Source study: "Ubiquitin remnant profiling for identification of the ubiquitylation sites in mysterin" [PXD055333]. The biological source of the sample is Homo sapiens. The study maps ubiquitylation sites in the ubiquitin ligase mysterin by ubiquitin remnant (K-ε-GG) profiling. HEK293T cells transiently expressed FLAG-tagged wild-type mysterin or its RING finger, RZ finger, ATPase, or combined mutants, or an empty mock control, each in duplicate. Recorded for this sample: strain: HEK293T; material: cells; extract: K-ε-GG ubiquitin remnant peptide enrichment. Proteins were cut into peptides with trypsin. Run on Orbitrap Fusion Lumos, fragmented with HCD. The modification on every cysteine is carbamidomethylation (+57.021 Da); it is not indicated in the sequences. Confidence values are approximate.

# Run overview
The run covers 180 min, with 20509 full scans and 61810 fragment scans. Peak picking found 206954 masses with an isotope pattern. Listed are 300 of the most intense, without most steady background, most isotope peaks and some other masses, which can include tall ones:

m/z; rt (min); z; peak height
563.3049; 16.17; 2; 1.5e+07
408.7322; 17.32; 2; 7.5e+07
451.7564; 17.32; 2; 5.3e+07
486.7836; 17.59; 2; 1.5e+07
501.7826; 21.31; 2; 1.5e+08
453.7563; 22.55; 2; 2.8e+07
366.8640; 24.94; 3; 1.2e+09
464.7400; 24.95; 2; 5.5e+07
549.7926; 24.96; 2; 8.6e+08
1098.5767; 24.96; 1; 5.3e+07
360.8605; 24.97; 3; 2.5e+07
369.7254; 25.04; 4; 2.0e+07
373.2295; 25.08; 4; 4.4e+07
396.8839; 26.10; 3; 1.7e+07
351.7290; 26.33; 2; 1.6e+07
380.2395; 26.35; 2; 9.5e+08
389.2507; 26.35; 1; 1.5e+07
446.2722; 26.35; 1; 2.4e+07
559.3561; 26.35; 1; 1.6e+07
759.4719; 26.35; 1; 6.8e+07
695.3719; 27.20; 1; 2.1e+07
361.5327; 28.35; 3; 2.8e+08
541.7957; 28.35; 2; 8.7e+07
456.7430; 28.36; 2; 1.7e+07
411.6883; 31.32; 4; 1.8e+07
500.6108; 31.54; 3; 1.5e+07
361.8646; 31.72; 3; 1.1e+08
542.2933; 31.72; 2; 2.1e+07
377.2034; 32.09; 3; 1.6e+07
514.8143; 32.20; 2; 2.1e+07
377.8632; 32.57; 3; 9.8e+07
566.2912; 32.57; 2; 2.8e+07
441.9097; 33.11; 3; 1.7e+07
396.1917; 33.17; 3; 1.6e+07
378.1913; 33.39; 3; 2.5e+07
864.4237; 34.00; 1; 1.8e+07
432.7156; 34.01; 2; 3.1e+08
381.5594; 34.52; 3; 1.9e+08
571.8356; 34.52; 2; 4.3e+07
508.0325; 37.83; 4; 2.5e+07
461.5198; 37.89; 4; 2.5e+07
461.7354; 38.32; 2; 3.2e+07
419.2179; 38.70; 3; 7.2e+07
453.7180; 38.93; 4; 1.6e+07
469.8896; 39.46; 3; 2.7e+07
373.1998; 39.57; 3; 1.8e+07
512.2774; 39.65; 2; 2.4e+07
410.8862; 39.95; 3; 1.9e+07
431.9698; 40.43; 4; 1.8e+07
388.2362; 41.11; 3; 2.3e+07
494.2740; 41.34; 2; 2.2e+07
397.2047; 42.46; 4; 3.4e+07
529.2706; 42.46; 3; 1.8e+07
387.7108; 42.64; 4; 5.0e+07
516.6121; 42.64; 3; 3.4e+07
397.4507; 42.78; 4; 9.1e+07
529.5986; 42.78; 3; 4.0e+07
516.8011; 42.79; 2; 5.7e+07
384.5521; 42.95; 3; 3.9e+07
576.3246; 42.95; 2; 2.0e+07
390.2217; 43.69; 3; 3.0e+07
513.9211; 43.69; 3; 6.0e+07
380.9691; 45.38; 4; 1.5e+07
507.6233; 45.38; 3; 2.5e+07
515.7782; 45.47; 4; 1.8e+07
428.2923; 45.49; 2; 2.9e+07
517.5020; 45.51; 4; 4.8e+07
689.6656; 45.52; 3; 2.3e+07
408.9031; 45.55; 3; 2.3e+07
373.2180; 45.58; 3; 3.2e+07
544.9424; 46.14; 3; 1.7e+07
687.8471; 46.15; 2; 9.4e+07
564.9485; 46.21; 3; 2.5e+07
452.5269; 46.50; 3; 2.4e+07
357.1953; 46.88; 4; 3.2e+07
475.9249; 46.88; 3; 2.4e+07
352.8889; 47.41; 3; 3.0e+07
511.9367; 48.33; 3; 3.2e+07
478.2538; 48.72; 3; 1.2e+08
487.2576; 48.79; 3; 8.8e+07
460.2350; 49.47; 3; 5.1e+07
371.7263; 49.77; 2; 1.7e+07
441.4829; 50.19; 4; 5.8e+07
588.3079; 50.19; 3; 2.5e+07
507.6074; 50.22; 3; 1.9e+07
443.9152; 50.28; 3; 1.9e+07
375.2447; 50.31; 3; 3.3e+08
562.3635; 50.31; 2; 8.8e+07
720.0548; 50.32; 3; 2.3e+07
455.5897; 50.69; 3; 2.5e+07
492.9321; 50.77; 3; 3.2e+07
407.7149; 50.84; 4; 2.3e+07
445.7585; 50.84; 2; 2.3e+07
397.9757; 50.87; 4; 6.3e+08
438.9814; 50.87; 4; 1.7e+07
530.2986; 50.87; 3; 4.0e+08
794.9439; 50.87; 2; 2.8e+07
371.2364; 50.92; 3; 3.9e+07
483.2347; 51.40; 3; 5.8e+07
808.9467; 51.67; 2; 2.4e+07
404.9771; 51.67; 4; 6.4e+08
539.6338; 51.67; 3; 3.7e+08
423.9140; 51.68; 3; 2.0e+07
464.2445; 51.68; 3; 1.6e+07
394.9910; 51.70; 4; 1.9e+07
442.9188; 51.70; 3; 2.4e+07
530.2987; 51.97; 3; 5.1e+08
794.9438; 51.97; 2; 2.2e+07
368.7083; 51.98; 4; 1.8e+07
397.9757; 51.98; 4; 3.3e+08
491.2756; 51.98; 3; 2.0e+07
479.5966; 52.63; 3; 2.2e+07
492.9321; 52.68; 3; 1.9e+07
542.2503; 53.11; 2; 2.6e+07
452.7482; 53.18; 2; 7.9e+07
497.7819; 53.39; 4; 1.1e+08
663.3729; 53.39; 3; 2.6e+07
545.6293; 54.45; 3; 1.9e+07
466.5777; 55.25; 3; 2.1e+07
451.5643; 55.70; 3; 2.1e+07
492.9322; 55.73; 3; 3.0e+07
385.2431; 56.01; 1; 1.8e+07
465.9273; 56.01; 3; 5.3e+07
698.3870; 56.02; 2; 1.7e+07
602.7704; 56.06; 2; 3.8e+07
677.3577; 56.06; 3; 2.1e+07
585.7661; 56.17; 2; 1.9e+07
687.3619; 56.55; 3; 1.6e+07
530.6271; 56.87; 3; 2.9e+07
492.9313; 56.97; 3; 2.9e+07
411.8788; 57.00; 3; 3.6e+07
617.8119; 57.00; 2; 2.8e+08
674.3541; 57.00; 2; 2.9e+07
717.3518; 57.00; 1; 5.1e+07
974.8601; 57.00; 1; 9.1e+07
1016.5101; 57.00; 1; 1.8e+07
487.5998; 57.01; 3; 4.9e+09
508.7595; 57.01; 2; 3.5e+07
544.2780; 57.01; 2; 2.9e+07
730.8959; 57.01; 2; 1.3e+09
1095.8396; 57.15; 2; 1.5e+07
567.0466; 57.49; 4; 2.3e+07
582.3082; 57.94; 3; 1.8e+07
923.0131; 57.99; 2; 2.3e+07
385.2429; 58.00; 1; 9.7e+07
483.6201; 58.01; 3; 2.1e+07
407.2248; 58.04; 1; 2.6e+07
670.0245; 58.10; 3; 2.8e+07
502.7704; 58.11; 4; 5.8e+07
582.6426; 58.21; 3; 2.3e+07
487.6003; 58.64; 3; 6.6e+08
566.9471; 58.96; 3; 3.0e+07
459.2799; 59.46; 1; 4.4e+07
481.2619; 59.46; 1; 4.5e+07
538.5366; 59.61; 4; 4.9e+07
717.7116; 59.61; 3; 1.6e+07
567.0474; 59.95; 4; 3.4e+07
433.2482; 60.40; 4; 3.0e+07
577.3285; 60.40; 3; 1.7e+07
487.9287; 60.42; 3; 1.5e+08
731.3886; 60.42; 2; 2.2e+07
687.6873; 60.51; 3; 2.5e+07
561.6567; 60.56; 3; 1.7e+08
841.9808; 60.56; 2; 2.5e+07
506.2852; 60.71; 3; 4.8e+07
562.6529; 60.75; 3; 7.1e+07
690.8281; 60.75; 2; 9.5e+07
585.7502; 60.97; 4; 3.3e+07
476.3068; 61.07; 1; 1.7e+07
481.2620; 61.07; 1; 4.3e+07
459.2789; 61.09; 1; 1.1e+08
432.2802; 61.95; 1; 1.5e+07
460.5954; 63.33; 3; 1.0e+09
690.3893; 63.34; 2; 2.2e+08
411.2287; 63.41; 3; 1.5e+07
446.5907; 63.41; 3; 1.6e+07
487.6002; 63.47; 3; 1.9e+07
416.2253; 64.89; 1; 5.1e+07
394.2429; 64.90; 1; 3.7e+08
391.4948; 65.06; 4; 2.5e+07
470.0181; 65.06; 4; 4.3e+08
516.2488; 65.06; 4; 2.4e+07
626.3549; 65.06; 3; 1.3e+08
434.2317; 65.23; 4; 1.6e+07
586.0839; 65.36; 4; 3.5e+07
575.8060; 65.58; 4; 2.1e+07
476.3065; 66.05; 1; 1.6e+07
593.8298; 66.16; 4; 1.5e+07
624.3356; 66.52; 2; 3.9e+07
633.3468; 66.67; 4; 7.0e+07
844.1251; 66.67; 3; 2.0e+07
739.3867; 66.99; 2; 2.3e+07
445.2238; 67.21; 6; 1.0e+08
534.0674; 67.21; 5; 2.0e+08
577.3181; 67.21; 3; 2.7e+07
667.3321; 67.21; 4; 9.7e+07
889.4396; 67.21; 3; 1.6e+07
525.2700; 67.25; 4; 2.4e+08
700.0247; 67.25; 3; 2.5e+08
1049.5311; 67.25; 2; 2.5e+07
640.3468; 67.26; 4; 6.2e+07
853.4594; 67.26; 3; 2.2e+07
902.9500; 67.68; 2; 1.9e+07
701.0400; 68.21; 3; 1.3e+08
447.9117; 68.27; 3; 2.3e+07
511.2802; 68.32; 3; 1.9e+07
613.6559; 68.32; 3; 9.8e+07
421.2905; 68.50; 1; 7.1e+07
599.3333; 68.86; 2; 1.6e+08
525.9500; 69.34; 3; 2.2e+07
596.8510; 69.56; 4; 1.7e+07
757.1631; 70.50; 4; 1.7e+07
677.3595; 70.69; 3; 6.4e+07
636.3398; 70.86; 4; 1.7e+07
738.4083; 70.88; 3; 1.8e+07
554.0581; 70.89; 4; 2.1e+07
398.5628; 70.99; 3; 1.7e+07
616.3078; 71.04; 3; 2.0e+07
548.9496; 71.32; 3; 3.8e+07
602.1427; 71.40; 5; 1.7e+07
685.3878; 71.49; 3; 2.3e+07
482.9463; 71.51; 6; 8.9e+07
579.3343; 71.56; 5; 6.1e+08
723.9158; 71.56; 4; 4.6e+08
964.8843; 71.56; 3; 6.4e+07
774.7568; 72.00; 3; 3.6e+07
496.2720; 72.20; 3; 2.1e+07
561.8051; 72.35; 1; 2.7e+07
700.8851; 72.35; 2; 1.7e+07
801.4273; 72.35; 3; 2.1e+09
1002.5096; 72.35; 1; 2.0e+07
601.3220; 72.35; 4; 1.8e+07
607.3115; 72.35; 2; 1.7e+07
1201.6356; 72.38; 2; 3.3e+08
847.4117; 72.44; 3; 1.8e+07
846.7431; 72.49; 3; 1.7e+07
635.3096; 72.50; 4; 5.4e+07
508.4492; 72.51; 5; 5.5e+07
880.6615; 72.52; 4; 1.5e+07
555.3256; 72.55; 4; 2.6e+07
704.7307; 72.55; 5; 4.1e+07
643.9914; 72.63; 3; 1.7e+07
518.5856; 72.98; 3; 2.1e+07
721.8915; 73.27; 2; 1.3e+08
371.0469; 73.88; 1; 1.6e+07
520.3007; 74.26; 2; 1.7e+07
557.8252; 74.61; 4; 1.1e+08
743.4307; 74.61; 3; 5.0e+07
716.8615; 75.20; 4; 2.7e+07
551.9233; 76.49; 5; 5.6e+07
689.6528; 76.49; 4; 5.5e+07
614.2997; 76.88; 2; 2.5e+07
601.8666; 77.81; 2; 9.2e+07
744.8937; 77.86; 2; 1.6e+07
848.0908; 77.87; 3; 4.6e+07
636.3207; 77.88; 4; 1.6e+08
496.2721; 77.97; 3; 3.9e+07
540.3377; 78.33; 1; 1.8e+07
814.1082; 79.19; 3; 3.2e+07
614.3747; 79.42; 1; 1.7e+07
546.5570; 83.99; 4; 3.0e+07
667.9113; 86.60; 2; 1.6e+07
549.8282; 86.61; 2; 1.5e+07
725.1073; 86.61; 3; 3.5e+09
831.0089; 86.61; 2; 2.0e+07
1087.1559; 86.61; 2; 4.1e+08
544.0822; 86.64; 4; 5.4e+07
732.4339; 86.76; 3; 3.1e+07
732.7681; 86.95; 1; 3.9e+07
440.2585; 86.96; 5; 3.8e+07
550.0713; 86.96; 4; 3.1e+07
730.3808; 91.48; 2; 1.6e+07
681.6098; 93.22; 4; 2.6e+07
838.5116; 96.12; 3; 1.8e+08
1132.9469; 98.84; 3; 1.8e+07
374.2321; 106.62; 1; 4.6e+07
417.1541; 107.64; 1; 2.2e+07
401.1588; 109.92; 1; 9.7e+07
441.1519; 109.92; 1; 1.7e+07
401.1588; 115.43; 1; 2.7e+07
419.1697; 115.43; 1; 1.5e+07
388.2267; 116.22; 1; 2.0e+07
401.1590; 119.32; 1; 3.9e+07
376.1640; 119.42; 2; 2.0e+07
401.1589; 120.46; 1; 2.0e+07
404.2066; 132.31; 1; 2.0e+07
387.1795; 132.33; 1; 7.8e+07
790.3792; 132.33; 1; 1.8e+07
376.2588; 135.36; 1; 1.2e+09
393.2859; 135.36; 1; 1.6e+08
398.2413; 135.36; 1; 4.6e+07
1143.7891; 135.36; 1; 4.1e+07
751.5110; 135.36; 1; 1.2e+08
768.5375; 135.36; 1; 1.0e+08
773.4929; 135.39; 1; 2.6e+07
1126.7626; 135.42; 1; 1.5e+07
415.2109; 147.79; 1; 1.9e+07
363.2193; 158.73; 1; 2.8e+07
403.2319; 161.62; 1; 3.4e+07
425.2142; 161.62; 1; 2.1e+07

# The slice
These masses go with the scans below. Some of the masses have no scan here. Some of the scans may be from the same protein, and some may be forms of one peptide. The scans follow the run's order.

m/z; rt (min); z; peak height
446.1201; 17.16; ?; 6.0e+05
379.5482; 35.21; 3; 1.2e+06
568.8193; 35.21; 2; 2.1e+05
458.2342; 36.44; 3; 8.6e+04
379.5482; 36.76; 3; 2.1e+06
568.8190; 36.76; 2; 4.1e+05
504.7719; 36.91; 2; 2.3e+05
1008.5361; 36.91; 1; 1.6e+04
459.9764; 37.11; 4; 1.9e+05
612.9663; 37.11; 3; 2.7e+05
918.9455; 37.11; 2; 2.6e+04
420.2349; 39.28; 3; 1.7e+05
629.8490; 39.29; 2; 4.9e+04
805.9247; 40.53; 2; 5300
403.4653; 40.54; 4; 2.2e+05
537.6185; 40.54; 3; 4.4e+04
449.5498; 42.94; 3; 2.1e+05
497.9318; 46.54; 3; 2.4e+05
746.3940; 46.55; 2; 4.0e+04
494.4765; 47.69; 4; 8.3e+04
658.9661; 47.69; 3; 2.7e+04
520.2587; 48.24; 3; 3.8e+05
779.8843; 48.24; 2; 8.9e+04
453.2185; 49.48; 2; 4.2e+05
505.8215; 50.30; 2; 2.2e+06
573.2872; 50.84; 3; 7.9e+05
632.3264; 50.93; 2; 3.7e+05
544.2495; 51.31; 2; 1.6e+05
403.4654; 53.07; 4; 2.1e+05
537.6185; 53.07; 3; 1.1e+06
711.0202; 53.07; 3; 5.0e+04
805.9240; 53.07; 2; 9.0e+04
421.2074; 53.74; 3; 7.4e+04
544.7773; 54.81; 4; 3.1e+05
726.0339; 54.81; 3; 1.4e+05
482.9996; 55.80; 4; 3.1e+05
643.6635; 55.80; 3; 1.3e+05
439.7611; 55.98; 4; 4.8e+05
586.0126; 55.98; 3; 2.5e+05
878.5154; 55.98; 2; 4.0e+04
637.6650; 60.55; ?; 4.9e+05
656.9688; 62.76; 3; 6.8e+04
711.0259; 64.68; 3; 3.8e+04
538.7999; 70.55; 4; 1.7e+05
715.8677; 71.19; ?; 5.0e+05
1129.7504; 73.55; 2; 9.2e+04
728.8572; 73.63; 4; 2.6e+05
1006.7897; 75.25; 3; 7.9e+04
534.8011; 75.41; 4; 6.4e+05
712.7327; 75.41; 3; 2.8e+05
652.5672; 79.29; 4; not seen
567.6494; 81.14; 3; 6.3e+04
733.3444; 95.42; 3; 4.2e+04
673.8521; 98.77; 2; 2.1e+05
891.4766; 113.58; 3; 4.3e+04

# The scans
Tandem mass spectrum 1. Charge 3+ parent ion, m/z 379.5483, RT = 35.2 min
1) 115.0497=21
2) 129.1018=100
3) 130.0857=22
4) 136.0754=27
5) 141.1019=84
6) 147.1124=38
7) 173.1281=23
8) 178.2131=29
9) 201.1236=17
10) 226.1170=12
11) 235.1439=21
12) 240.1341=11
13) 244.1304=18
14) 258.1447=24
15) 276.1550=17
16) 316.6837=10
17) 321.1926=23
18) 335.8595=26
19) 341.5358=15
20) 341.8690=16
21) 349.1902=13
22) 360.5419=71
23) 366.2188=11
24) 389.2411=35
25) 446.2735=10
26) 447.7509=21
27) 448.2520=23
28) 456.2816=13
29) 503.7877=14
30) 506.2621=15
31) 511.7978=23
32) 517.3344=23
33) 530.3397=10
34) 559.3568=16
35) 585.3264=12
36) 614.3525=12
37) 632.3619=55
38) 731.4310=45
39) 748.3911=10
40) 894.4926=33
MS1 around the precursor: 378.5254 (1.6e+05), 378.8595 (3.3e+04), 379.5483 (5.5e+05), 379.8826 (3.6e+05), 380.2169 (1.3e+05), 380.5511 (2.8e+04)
Annotation:
147.1124	y1+
276.1550	y2+
389.2411	y3+
517.3344	y4+
632.3619	y5+
316.6837	y5++
731.4310	y6+
366.2188	y6++
894.4926	y7+
447.7509	y7++
748.3911	b5+
129.1018	y1-H2O+
130.0857	y1-NH3+
258.1447	y2-H2O+
614.3525	y5-H2O+
456.2816	int(VDKL)
506.2621	int(YVDK)
136.0754	imm(Y)
448.2520	y7++ isotope
Top candidate: K[GG]YVDKLEK
Posterior probability: 99%
Not ruled out: none close

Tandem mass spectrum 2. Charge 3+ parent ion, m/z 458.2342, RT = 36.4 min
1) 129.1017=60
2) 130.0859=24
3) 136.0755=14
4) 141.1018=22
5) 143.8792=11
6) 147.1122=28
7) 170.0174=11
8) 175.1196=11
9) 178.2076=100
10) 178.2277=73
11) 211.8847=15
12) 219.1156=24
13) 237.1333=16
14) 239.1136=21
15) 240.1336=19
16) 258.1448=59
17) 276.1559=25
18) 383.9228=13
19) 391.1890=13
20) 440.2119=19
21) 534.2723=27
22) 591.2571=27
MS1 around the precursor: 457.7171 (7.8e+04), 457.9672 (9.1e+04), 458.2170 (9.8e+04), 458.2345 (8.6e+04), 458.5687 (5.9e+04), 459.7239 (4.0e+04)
Annotation: none
Top candidate: none found

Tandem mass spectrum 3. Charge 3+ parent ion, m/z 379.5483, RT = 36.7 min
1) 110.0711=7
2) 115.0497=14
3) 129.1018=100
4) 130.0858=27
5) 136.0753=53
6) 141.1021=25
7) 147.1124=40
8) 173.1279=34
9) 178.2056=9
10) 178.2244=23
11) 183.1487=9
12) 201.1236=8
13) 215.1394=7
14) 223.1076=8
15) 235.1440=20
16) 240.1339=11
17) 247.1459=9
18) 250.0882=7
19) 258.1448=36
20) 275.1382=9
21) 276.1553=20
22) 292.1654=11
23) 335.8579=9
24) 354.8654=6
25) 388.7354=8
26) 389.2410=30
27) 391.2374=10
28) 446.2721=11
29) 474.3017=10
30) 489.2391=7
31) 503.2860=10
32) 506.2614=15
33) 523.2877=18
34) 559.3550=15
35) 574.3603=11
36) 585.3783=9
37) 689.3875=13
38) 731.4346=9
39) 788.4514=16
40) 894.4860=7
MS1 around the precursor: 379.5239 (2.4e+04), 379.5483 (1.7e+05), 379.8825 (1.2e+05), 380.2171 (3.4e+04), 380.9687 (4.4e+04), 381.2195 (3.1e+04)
The same precursor as scan 1, but 2 min later. A modification may sit on another residue here, which would move the fragments between the two sites. Recurring here: scan 1's y1+, y2+ and y3+.
Annotation:
147.1124	y1+
276.1553	y2+
389.2410	y3+
292.1654	b2+
391.2374	b3+
506.2614	b4+
129.1018	y1-H2O+
130.0858	y1-NH3+
258.1448	y2-H2O+
275.1382	b2-NH3+
489.2391	b4-NH3+
136.0753	imm(Y)
Top candidate: KYVDK[GG]LEK
Posterior probability: 99%
Not ruled out: none close

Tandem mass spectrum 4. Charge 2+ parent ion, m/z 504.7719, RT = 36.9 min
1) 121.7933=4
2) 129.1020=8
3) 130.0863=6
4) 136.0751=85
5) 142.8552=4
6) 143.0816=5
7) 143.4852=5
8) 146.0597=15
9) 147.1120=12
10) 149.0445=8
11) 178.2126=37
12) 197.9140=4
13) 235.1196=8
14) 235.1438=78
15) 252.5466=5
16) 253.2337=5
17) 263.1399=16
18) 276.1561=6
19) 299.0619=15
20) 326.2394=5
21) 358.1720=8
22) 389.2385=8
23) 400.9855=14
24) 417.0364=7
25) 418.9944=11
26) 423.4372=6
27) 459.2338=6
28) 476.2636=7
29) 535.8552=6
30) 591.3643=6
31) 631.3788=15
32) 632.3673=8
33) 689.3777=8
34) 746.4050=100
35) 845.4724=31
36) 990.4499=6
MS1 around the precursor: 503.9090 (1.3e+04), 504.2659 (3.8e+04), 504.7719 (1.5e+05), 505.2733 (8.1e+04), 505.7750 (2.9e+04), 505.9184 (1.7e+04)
Against scan 1, this peptide measures about 128.09 Da lighter. Shared peaks include scan 1's y1+, y2+ and y3+.
Annotation:
147.1120	y1+
276.1561	y2+
389.2385	y3+
631.3788	y4+
746.4050	y5+
845.4724	y6+
263.1399	b2+
129.1020	y1-H2O+
130.0863	y1-NH3+
235.1438	a2+
358.1720	int(DK[GG])
136.0751	imm(Y)
Top candidate: YVDK[GG]LEK
Posterior probability: 99%
Not ruled out: none close

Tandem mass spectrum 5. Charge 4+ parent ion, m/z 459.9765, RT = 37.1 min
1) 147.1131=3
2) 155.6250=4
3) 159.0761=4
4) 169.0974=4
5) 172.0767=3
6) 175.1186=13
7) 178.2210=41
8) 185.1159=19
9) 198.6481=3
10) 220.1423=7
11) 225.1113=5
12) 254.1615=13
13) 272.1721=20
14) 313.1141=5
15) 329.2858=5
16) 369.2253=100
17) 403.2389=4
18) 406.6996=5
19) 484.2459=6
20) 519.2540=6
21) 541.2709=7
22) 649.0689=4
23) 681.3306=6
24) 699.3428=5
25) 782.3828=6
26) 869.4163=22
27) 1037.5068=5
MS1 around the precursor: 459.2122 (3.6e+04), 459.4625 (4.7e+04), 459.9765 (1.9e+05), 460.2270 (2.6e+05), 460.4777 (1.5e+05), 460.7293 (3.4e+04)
Annotation:
175.1186	y1+
272.1721	y2+
369.2253	y3+
185.1159	y3++
541.2709	y5+
699.3428	y7+
254.1615	b2+
869.4163	b6+
1037.5068	b8+
519.2540	b8++
681.3306	y7-H2O+
782.3828	y8-H2O+
159.0761	int(TG)
169.0974	int(PA)
Top candidate: RPK[GG]EEDPATGTGDPPR
Posterior probability: 99%
Not ruled out: none close

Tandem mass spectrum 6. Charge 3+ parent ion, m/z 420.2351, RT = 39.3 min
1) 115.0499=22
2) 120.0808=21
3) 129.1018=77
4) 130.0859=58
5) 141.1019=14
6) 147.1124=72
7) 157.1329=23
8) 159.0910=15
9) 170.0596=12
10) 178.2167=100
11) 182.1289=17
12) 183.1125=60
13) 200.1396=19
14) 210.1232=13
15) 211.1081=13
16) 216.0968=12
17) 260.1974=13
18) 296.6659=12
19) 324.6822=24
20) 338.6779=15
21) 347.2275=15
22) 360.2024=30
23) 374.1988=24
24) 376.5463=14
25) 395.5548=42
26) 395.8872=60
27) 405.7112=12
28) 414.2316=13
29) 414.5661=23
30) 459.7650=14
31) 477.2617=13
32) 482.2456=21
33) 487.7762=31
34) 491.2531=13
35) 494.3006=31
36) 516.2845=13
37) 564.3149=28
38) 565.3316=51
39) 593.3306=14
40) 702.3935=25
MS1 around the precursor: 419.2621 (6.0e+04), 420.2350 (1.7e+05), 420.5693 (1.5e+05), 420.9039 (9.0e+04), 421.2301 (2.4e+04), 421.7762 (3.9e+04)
Annotation:
147.1124	y1+
260.1974	y2+
347.2275	y3+
494.3006	y4+
565.3316	y5+
702.3935	y6+
516.2845	y8++
129.1018	y1-H2O+
130.0859	y1-NH3+
477.2617	y4-NH3+
210.1232	b2-H2O+
211.1081	b2-NH3+
338.6779	b5-H2O++
374.1988	b6-H2O++
491.2531	b8-H2O++
200.1396	a2+
414.2316	prec-H2O+++
414.5661	prec-NH3+++
120.0808	imm(F)
Top candidate: QVSK[GG]HAFSLK
Posterior probability: 99%
Not ruled out: none close

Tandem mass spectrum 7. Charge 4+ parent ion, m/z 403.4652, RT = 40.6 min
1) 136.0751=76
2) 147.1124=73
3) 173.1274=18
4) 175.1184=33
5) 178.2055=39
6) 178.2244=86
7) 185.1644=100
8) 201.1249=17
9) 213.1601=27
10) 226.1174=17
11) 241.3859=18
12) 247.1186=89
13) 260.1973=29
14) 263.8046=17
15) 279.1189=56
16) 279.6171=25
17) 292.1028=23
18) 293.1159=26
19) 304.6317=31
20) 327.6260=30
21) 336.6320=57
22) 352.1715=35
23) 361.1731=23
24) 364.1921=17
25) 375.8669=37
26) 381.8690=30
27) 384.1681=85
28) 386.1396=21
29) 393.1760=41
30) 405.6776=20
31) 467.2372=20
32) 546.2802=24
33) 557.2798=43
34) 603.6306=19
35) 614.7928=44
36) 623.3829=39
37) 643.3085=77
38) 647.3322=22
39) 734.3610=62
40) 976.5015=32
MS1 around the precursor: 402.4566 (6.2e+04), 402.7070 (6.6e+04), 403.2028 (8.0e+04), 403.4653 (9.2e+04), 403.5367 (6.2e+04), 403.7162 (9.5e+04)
Annotation:
175.1184	y1+
546.2802	y4+
647.3322	y5+
734.3610	y6+
976.5015	y7+
557.2798	y8++
614.7928	y9++
643.3085	y10++
213.1601	b2+
185.1644	a2+
467.2372	int(HK[GG]S)
Top candidate: LVIGDHK[GG]STSHFR
Posterior probability: 99%
Not ruled out: none close

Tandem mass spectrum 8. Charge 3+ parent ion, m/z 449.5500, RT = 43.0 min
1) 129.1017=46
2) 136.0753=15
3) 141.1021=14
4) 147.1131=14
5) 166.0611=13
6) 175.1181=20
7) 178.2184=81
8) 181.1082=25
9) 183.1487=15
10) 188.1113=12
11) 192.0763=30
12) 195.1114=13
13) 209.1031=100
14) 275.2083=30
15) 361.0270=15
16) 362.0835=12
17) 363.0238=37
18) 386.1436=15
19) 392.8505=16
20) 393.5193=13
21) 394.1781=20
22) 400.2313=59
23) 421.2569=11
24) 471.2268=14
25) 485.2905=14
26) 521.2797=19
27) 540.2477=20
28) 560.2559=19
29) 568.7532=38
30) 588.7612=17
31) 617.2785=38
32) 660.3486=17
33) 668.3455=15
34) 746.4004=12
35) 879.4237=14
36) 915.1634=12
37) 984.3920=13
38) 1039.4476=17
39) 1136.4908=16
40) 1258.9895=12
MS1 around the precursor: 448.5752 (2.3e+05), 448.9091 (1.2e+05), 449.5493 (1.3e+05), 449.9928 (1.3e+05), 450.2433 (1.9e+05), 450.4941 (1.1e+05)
Annotation:
147.1131	y1+
394.1781	y3+
879.4237	y6+
1039.4476	y7+
1136.4908	y8+
568.7532	y8++
617.2785	y9++
129.1017	y1-H2O+
183.1487	a2+
Top candidate: IPPCGWK[GG]CSK
Posterior probability: 99%
Not ruled out: none close

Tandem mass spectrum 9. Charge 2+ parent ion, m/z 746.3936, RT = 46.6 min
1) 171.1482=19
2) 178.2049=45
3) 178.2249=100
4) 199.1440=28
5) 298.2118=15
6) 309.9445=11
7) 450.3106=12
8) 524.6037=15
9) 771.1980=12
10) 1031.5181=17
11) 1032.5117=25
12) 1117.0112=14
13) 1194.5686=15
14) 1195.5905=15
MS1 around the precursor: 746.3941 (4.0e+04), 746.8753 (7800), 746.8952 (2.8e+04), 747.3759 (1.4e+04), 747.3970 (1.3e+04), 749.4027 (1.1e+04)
Annotation:
1031.5181	y9+
1194.5686	y10+
199.1440	b2+
298.2118	b3+
171.1482	a2+
Top candidate: VVVYGGEGDNLK[GG]K
Posterior probability: 85%
Not ruled out: something unlisted - 15%

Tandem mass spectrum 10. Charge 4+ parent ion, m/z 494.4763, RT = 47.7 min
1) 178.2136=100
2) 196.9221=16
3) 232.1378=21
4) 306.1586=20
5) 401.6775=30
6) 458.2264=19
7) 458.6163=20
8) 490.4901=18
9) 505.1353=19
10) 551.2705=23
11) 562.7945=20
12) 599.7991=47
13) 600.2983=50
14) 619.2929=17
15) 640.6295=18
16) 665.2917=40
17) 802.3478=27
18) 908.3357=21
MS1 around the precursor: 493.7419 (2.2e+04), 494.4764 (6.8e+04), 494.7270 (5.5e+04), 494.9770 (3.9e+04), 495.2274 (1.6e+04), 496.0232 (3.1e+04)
Annotation:
306.1586	y2+
665.2917	y5+
802.3478	y6+
401.6775	y6++
458.2264	y7++
551.2705	y9++
599.7991	y10++
600.2983	y10++ isotope
Top candidate: MCK[GG]QDPSVLHTEEMR
Posterior probability: 90%
Not ruled out: none close

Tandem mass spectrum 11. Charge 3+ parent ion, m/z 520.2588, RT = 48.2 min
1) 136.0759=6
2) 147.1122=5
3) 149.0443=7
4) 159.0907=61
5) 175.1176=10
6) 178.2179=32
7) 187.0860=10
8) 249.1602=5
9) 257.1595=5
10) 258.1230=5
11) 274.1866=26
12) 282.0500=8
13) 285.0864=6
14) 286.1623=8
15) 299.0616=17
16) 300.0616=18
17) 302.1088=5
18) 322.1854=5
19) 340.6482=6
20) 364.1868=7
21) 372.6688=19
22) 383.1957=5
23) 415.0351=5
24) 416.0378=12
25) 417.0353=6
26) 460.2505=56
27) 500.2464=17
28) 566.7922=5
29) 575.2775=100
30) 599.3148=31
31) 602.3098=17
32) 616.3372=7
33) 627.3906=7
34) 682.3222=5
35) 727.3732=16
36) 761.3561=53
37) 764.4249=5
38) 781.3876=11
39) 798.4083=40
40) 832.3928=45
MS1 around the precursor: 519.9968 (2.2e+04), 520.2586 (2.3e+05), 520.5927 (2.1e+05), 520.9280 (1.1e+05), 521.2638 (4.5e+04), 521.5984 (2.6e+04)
Annotation:
175.1176	y1+
274.1866	y2+
460.2505	y4+
575.2775	y5+
761.3561	y6+
832.3928	y7+
500.2464	b3+
599.3148	b4+
727.3732	b5+
364.1868	b5++
798.4083	b6+
257.1595	y2-NH3+
372.6688	y6-NH3++
781.3876	b6-NH3+
258.1230	int(AW)
159.0907	imm(W)
Top candidate: K[GG]QEVQAWDGEVR
Posterior probability: 99%
Not ruled out: none close

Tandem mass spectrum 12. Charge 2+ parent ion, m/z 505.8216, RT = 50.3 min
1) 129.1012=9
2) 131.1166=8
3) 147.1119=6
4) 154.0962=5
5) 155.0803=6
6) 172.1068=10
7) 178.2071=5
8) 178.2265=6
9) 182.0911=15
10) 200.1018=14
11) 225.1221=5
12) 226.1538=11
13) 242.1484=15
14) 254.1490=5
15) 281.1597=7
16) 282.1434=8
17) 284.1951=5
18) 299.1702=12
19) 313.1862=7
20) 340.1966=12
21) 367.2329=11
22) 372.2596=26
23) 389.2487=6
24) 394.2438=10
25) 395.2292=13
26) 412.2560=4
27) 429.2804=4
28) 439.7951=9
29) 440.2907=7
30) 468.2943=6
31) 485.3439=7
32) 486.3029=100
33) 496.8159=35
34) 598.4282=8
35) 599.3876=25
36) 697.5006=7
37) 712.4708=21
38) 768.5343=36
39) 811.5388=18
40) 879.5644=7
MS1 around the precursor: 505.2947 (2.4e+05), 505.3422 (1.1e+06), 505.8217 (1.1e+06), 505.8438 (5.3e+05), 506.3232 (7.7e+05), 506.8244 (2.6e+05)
Annotation:
147.1119	y1+
372.2596	y3+
486.3029	y4+
811.5388	y7+
200.1018	b2+
313.1862	b3+
129.1012	y1-H2O+
468.2943	y4-H2O+
182.0911	b2-H2O+
172.1068	a2+
496.8159	prec-H2O++
226.1538	int(PK)
242.1484	int(QL)
340.1966	int(NPK)
Top candidate: AQLLVNPKK
Posterior probability: 90%
Not ruled out: AQLVLNPKK - 10%

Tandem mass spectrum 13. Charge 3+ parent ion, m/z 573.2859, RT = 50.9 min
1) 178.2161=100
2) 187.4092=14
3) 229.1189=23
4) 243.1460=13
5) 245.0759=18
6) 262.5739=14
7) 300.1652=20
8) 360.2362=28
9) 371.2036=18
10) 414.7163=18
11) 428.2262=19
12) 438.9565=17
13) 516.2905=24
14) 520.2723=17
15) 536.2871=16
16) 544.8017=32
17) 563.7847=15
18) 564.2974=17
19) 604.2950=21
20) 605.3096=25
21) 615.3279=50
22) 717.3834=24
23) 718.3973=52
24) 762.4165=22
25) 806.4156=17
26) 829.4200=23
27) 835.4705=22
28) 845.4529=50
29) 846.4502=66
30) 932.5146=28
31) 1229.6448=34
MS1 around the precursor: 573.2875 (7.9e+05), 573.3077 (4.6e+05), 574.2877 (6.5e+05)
Annotation:
520.2723	y5+
762.4165	y6+
932.5146	y8+
1229.6448	y11+
615.3279	y11++
229.1189	b2+
243.1460	y2-H2O+
Top candidate: IDEMPEAAVK[GG]STANK
Posterior probability: 90%
Not ruled out: none close

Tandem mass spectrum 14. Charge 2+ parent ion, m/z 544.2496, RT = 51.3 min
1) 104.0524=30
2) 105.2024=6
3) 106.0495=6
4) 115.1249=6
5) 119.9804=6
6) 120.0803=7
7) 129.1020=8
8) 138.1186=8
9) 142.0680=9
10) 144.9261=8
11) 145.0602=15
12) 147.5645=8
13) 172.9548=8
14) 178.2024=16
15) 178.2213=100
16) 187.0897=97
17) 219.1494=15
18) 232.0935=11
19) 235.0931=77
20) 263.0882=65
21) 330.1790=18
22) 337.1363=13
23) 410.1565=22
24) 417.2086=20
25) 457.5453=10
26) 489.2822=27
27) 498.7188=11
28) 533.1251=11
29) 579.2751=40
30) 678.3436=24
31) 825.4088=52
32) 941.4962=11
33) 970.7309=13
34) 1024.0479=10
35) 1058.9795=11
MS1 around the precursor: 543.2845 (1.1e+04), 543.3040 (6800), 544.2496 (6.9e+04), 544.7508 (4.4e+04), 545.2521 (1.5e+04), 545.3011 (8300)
Annotation:
106.0495	y1+
337.1363	y4+
579.2751	y5+
678.3436	y6+
825.4088	y7+
263.0882	b2+
410.1565	b3+
145.0602	y2-H2O+
232.0935	y3-H2O+
235.0931	a2+
330.1790	int(K[GG]S)
417.2086	int(K[GG]SS)
489.2822	int(FVK[GG])
104.0524	imm(M)
120.0803	imm(F)
Top candidate: MMFVK[GG]SSGS
Posterior probability: 99%
Not ruled out: none close

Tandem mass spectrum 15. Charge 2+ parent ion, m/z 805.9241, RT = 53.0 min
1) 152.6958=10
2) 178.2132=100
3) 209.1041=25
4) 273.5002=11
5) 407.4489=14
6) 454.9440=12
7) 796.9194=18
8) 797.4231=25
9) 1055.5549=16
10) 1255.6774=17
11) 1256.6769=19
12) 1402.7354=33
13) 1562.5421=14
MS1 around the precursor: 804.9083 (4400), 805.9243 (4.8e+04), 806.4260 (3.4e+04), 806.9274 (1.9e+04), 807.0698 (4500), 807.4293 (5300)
Annotation:
1055.5549	y8+
1255.6774	y10+
1402.7354	y11+
209.1041	b2+
796.9194	prec-H2O++
797.4231	prec-NH3++
1256.6769	y10+ isotope
Top candidate: HAFSLK[GG]QLDNPAR
Posterior probability: 90%
Not ruled out: none close

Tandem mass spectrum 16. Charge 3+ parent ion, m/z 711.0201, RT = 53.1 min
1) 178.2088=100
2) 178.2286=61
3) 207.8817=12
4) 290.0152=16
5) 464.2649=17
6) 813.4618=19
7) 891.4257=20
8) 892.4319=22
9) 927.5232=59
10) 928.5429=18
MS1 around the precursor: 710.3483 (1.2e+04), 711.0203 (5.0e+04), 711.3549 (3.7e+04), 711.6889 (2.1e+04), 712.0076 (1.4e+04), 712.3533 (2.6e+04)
Annotation:
927.5232	y9+
464.2649	y9++
813.4618	y8-NH3+
Top candidate: QAEMGTQEK[GG]SPGTSPLLSR
Posterior probability: 60%
Not ruled out: something unlisted - 40%

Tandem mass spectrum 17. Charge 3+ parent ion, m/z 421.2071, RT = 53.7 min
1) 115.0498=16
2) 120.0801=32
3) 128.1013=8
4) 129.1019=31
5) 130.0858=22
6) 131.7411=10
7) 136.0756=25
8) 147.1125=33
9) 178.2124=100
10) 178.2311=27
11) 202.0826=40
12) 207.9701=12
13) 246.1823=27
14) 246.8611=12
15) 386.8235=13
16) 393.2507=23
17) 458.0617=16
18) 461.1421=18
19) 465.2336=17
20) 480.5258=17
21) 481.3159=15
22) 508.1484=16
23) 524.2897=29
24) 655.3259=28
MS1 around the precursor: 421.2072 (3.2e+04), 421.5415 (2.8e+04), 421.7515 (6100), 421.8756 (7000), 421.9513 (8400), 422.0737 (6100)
Annotation:
147.1125	y1+
246.1823	y2+
393.2507	y3+
524.2897	y4+
655.3259	y5+
202.0826	b2+
129.1019	y1-H2O+
130.0858	y1-NH3+
120.0801	imm(F)
136.0756	imm(Y)
Top candidate: SNYK[GG]MMFVK
Posterior probability: 99%
Not ruled out: none close

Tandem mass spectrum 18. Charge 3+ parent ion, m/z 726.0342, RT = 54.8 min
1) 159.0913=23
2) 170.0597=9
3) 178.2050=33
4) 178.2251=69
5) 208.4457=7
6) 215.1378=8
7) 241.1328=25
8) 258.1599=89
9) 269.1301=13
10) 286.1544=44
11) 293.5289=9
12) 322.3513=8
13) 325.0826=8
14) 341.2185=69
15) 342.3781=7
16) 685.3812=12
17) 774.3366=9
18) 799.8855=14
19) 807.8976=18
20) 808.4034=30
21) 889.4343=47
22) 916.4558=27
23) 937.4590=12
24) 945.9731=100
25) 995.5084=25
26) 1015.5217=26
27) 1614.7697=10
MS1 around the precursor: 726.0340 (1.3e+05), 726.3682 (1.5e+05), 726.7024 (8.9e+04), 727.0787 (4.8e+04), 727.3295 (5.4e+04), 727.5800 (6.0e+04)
Annotation:
341.2185	y3+
685.3812	y6+
916.4558	y8+
1015.5217	y9+
807.8976	y13++
889.4343	y14++
945.9731	y15++
995.5084	y16++
286.1544	b2+
937.4590	y15-NH3++
774.3366	b6-NH3+
258.1599	a2+
159.0913	imm(W)
808.4034	y13++ isotope
Top candidate: WVIYNDQK[GG]VCASEKPPK
Posterior probability: 99%
Not ruled out: none close

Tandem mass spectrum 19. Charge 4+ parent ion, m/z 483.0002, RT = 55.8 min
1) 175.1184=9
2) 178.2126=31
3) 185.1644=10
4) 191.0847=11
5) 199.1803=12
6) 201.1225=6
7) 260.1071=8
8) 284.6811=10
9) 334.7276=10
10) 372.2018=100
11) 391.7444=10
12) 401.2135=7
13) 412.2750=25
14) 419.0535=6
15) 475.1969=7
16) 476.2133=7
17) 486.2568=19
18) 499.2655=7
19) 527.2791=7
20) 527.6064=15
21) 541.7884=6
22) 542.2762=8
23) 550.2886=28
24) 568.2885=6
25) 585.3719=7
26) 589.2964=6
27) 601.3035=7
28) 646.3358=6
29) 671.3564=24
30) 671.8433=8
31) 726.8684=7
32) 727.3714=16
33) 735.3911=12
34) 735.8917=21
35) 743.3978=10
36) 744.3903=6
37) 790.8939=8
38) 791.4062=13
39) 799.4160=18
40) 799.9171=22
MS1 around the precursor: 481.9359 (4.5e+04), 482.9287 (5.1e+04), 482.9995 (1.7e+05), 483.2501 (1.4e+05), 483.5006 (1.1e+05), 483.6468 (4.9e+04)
Annotation:
175.1184	y1+
401.2135	y3+
743.3978	y5+
372.2018	y5++
486.2568	y7++
550.2886	y8++
671.3564	y9++
735.3911	y10++
799.4160	y11++
201.1225	b2+
726.8684	y10-NH3++
790.8939	y11-NH3++
527.2791	b8-H2O++
260.1071	int(MQ)
475.1969	int(SMQQ)
499.2655	int(QQK[GG])
735.8917	y10++ isotope
799.9171	y11++ isotope
Top candidate: LSMQQK[GG]QLDWRPER
Posterior probability: 99%
Not ruled out: none close

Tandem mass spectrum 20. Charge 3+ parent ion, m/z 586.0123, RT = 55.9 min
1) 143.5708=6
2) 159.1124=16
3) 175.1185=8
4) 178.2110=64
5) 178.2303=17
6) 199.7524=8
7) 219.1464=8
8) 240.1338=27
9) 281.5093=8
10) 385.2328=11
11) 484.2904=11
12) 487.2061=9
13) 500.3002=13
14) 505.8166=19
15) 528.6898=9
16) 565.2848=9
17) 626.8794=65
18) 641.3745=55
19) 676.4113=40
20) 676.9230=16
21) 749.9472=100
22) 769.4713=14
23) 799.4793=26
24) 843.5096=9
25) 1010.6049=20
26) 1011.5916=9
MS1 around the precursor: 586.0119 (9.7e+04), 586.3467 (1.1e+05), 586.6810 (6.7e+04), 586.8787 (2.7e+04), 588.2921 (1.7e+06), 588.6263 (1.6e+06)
Annotation:
175.1185	y1+
641.3745	y6+
769.4713	y7+
385.2328	y7++
1010.6049	y9+
505.8166	y9++
626.8794	y10++
676.4113	y11++
749.9472	y12++
500.3002	y12+++
799.4793	y13++
240.1338	b3-H2O+
484.2904	int(K[GG]LQ)
Top candidate: ASVFVK[GG]LQKPNAAIR
Posterior probability: 99%
Not ruled out: none close

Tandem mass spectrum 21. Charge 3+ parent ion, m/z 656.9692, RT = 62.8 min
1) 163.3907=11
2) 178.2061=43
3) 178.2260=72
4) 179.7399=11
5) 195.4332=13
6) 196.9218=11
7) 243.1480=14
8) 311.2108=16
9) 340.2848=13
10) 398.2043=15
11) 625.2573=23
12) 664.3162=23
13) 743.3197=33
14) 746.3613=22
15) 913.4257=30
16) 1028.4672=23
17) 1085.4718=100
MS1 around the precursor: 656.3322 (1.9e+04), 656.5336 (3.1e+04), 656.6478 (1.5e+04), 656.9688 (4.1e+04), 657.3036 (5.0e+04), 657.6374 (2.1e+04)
Annotation:
743.3197	y5+
913.4257	y7+
1085.4718	y9+
664.3162	y10++
625.2573	b6-NH3+
Top candidate: DNQGNLK[GG]GDGLCCYLK
Posterior probability: 90%
Not ruled out: none close

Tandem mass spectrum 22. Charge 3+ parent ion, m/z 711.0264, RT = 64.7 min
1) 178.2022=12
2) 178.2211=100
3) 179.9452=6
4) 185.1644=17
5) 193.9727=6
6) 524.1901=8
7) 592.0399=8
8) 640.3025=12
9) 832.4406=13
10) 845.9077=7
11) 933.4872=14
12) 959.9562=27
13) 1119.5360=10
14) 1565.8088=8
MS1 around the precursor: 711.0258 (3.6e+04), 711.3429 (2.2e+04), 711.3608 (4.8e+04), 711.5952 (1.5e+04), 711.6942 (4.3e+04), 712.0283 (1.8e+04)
Annotation:
832.4406	y6+
933.4872	y7+
845.9077	y15++
959.9562	y17++
640.3025	y17+++
185.1644	a2+
Top candidate: VLPMNTGVEAGETACK[GG]LAR
Posterior probability: 90%
Not ruled out: none close

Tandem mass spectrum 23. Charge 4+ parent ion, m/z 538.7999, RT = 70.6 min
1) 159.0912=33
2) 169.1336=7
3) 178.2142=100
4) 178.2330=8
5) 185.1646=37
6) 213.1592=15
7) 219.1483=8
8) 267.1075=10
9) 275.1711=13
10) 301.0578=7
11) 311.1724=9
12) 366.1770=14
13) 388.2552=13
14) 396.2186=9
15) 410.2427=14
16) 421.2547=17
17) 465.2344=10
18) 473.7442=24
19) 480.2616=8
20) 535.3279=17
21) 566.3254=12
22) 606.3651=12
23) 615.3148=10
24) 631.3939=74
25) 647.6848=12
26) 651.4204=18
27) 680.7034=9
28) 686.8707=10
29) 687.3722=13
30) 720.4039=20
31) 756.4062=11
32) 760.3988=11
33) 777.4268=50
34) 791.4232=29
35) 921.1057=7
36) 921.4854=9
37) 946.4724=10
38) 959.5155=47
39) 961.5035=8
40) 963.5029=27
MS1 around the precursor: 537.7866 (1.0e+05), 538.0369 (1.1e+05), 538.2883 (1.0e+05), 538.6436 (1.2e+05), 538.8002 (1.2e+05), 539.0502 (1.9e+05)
Annotation:
421.2547	y3+
631.3939	y5+
791.4232	y6+
396.2186	y6++
959.5155	y8+
480.2616	y8++
213.1592	b2+
961.5035	y15-H2O++
185.1646	a2+
366.1770	int(VEH)
Top candidate: IVVEHIIM[Oxidation]K[GG]PACPLFVR
Posterior probability: 90%
Not ruled out: none close

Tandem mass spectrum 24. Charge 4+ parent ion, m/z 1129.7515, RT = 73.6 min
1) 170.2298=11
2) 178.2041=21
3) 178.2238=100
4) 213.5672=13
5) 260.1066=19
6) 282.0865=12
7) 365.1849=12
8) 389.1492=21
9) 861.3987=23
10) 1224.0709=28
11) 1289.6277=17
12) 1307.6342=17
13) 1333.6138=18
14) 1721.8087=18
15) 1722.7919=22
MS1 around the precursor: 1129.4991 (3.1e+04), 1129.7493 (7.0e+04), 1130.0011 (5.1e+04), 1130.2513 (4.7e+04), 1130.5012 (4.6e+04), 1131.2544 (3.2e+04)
Annotation:
1307.6342	y9+
1721.8087	y13+
861.3987	y13++
1224.0709	y20++
260.1066	b2+
389.1492	b3+
1289.6277	y9-H2O+
Top candidate: MQELYGDGKDGDTQTDAGGEPDSLGQQPTDTPYEWDLDK[GG]K via the M+1 peak
Posterior probability: 60%
Not ruled out: something unlisted - 40%

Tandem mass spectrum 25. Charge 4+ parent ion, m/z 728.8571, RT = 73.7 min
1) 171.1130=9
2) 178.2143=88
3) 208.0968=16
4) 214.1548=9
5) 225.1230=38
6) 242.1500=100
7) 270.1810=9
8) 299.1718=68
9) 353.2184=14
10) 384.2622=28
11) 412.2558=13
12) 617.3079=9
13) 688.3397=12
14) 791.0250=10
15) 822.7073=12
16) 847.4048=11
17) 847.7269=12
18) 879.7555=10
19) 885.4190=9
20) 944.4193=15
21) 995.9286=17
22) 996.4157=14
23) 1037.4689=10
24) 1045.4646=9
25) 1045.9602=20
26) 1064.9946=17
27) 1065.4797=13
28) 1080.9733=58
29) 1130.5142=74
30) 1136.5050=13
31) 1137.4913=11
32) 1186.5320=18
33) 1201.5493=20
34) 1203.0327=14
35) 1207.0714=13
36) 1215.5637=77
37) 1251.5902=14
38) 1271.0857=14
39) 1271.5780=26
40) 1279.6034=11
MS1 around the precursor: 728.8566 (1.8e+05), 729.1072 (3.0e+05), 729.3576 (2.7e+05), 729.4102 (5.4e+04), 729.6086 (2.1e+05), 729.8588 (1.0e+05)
Annotation: none
Top candidate: unidentified

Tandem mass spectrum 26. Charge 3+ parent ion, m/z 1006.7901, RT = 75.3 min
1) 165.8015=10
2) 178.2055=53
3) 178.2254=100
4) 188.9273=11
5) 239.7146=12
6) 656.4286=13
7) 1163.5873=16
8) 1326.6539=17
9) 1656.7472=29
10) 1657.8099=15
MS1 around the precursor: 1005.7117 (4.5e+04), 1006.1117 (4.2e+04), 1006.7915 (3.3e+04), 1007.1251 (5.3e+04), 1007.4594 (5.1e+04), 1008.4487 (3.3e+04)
Annotation:
1163.5873	y9+
1326.6539	y10+
1656.7472	y13+
Top candidate: NSQEAEVSCPFIDNTYSCSGK[GG]LLER
Posterior probability: 60%
Not ruled out: something unlisted - 40%

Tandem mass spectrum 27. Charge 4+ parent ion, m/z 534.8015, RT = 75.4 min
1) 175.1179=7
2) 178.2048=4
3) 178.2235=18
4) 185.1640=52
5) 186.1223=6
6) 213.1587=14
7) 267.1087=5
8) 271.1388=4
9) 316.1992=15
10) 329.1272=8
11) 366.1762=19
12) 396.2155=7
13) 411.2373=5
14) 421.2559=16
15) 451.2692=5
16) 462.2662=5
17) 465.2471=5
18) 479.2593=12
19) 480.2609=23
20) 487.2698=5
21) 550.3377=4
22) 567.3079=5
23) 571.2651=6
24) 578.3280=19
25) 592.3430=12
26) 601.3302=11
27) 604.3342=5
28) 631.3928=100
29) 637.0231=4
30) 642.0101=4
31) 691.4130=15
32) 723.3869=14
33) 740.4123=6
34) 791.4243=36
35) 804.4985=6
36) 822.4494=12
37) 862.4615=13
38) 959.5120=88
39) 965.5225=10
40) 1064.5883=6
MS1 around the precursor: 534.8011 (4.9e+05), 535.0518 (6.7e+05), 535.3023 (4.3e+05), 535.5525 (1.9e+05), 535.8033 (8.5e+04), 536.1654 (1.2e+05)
Relative to scan 23, this peptide measures about 15.99 Da lighter. The peaks in common include that scan's b2+, y3+, y5+, y6+, y6++, y8+ and y8++.
Annotation:
175.1179	y1+
421.2559	y3+
631.3928	y5+
316.1992	y5++
791.4243	y6+
396.2155	y6++
862.4615	y7+
959.5120	y8+
480.2609	y8++
601.3302	y9++
723.3869	y11++
642.0101	y15+++
213.1587	b2+
578.3280	b5+
691.4130	b6+
804.4985	b7+
185.1640	a2+
550.3377	a5+
267.1087	int(EH)
329.1272	int(PAC)
366.1762	int(VEH)
411.2373	int(K[GG]PA)
465.2471	int(VVEH)
479.2593	int(VEHI)
487.2698	int(IMK[GG])
571.2651	int(K[GG]PAC)
Top candidate: IVVEHIIMK[GG]PACPLFVR
Posterior probability: 99%
Not ruled out: none close

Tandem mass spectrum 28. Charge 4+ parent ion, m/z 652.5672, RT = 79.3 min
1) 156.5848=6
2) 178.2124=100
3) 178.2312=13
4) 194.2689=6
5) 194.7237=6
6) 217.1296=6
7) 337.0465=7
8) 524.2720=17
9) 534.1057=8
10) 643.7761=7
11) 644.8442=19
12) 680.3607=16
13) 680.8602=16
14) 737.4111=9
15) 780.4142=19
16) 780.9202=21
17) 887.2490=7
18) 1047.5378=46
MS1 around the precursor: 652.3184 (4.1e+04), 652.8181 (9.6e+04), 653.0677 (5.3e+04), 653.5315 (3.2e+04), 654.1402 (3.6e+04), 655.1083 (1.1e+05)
Annotation:
1047.5378	y9+
524.2720	y9++
644.8442	y12++
680.3607	y13++
780.4142	y15++
680.8602	y13++ isotope
780.9202	y15++ isotope
Top candidate: EK[GG]EQCCVSLAAGLPHFSSGIFR
Posterior probability: 60%
Not ruled out: something unlisted - 40%

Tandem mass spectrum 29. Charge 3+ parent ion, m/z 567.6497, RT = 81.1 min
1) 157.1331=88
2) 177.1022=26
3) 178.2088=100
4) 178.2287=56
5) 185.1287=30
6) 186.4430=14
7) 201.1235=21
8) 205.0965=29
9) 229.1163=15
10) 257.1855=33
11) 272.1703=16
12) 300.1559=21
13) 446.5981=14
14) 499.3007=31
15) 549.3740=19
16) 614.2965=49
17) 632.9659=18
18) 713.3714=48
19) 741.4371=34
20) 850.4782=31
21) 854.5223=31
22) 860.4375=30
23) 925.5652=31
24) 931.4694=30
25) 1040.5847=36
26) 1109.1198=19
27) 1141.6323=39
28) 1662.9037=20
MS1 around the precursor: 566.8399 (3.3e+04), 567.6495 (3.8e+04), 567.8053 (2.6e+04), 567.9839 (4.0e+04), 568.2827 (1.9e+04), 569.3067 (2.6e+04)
Annotation:
272.1703	y2+
499.3007	y4+
741.4371	y5+
854.5223	y6+
925.5652	y7+
1040.5847	y8+
1141.6323	y9+
185.1287	b2+
300.1559	b3+
157.1331	a2+
Top candidate: AIDLFTDAIK[GG]LNPR
Posterior probability: 99%
Not ruled out: none close

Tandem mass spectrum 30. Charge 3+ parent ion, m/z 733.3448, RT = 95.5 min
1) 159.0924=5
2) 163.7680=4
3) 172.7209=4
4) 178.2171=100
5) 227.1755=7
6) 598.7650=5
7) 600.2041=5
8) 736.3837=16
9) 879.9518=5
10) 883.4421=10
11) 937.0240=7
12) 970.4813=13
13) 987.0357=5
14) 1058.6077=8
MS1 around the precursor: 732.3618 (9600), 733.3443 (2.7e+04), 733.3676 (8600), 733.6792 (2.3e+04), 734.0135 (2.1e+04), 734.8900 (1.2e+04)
Annotation:
736.3837	y5+
883.4421	y6+
970.4813	y7+
159.0924	imm(W)
Top candidate: SSLK[GG]DEYQYSFWDLFR
Posterior probability: 60%
Not ruled out: something unlisted - 40%

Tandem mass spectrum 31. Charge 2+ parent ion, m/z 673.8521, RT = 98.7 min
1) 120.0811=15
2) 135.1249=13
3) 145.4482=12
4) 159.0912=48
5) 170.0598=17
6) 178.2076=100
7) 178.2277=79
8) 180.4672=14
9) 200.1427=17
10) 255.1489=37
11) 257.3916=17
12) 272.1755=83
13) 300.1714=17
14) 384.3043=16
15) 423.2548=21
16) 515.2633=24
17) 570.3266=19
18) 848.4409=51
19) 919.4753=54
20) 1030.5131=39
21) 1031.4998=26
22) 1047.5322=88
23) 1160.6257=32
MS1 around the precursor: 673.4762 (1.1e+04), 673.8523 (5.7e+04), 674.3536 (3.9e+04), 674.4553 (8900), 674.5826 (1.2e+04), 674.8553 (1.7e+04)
Annotation:
423.2548	y3+
570.3266	y4+
848.4409	y6+
919.4753	y7+
1047.5322	y8+
1160.6257	y9+
300.1714	b2+
1030.5131	y8-NH3+
272.1755	a2+
120.0811	imm(F)
159.0912	imm(W)
Top candidate: WLQAMFFYLK
Posterior probability: 99%
Not ruled out: none close

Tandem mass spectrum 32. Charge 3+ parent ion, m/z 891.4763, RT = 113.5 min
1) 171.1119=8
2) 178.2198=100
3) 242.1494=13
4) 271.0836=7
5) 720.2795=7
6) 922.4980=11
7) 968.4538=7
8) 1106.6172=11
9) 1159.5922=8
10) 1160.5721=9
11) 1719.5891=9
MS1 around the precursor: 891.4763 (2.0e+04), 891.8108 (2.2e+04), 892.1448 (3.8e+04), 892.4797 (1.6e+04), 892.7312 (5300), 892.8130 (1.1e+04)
Annotation:
922.4980	y8+
1106.6172	y10+
1159.5922	y20++
171.1119	b2+
242.1494	b3+
Top candidate: VAAIEALNDGELQK[GG]AIDLFTDAIK
Posterior probability: 60%
Not ruled out: something unlisted - 40%

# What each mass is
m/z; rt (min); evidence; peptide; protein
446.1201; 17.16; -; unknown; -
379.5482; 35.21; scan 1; K[GG]YVDKLEK; USP5
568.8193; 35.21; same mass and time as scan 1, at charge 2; K[GG]YVDKLEK; USP5
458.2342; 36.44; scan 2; unknown; -
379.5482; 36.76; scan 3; KYVDK[GG]LEK; USP5
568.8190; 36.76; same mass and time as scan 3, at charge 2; KYVDK[GG]LEK; USP5
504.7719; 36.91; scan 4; YVDK[GG]LEK; USP5
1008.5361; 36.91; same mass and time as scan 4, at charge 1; YVDK[GG]LEK; USP5
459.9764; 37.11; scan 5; RPK[GG]EEDPATGTGDPPR; USP5
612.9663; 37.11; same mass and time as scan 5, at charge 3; RPK[GG]EEDPATGTGDPPR; USP5
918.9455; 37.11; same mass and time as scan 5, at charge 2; RPK[GG]EEDPATGTGDPPR; USP5
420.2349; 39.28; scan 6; QVSK[GG]HAFSLK; USP5
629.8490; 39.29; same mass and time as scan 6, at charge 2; QVSK[GG]HAFSLK; USP5
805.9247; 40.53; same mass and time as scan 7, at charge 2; LVIGDHK[GG]STSHFR; SMAP
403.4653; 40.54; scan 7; LVIGDHK[GG]STSHFR; SMAP
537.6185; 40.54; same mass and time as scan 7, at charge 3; LVIGDHK[GG]STSHFR; SMAP
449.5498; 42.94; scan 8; IPPCGWK[GG]CSK; USP5
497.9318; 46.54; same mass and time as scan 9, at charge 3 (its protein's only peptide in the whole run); VVVYGGEGDNLK[GG]K; HECTD3 (rests on one peptide)
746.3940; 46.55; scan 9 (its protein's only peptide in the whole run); VVVYGGEGDNLK[GG]K; HECTD3 (rests on one peptide)
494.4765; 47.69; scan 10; MCK[GG]QDPSVLHTEEMR; ST13 (or a close relative)
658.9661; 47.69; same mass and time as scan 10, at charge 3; MCK[GG]QDPSVLHTEEMR; ST13 (or a close relative)
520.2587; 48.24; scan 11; K[GG]QEVQAWDGEVR; USP5
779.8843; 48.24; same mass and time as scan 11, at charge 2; K[GG]QEVQAWDGEVR; USP5
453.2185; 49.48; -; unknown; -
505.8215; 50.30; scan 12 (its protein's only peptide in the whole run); AQLLVNPKK; ORC2 (rests on one peptide)
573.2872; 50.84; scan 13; IDEMPEAAVK[GG]STANK; HDGF
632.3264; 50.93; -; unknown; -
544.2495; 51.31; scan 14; MMFVK[GG]SSGS; SMAP
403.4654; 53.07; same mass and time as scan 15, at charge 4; HAFSLK[GG]QLDNPAR; USP5
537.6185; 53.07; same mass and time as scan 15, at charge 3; HAFSLK[GG]QLDNPAR; USP5
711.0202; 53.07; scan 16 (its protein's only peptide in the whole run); QAEMGTQEK[GG]SPGTSPLLSR (uncertain); LARP6, if the peptide is right (rests on one peptide)
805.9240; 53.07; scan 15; HAFSLK[GG]QLDNPAR; USP5
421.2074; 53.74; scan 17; SNYK[GG]MMFVK; SMAP
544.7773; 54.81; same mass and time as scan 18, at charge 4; WVIYNDQK[GG]VCASEKPPK; USP5
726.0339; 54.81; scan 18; WVIYNDQK[GG]VCASEKPPK; USP5
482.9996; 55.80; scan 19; LSMQQK[GG]QLDWRPER; HTATSF1
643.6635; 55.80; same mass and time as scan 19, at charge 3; LSMQQK[GG]QLDWRPER; HTATSF1
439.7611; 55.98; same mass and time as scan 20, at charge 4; ASVFVK[GG]LQKPNAAIR; ST13 (or a close relative)
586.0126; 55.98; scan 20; ASVFVK[GG]LQKPNAAIR; ST13 (or a close relative)
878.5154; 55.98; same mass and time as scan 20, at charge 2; ASVFVK[GG]LQKPNAAIR; ST13 (or a close relative)
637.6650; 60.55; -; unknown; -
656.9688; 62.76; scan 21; DNQGNLK[GG]GDGLCCYLK; HTATSF1
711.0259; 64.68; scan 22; VLPMNTGVEAGETACK[GG]LAR; OAT
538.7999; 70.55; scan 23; IVVEHIIM[Oxidation]K[GG]PACPLFVR; TMEM33
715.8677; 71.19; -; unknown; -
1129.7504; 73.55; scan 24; MQELYGDGKDGDTQTDAGGEPDSLGQQPTDTPYEWDLDK[GG]K via the M+1 peak (uncertain); HTATSF1, if the peptide is right
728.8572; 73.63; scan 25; unknown; -
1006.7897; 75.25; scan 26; NSQEAEVSCPFIDNTYSCSGK[GG]LLER (uncertain); RBCK1, if the peptide is right
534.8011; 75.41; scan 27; IVVEHIIMK[GG]PACPLFVR; TMEM33
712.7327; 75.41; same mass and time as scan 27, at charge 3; IVVEHIIMK[GG]PACPLFVR; TMEM33
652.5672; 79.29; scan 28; EK[GG]EQCCVSLAAGLPHFSSGIFR (uncertain); AGL, if the peptide is right
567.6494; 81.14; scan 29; AIDLFTDAIK[GG]LNPR; ST13 (or a close relative)
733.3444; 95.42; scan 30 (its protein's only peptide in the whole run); SSLK[GG]DEYQYSFWDLFR (uncertain); SLC2A12, if the peptide is right (rests on one peptide)
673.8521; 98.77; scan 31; WLQAMFFYLK; AGL
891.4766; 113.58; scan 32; VAAIEALNDGELQK[GG]AIDLFTDAIK (uncertain); ST13 (or a close relative), if the peptide is right

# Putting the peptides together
- Scans 1, 3, 4, 5, 6, 8, 11, 15 and 18: 8 peptides of Ubiquitin carboxyl-terminal hydrolase 5 (USP5, P45974). These scans cover residues 78-93, 163-201, 353-360 and 829-845 of its 858 residues.
- Scans 7, 14 and 17: 3 peptides of Small acidic protein (SMAP, O00193). These scans cover residues 56-68 and 171-183 of its 183 residues.
- Scans 10, 20 and 29: 3 peptides of Hsc70-interacting protein (ST13, P50502). These scans cover residues 15-29, 133-146 and 155-169 of its 369 residues. Each could also come from a close relative. Scan 32 may belong here too.
- Scans 19 and 21: 2 peptides of 17S U2 SnRNP complex component HTATSF1 (HTATSF1, O43719). These scans cover residues 175-190 and 240-253 of its 755 residues. Scan 24 may belong here too.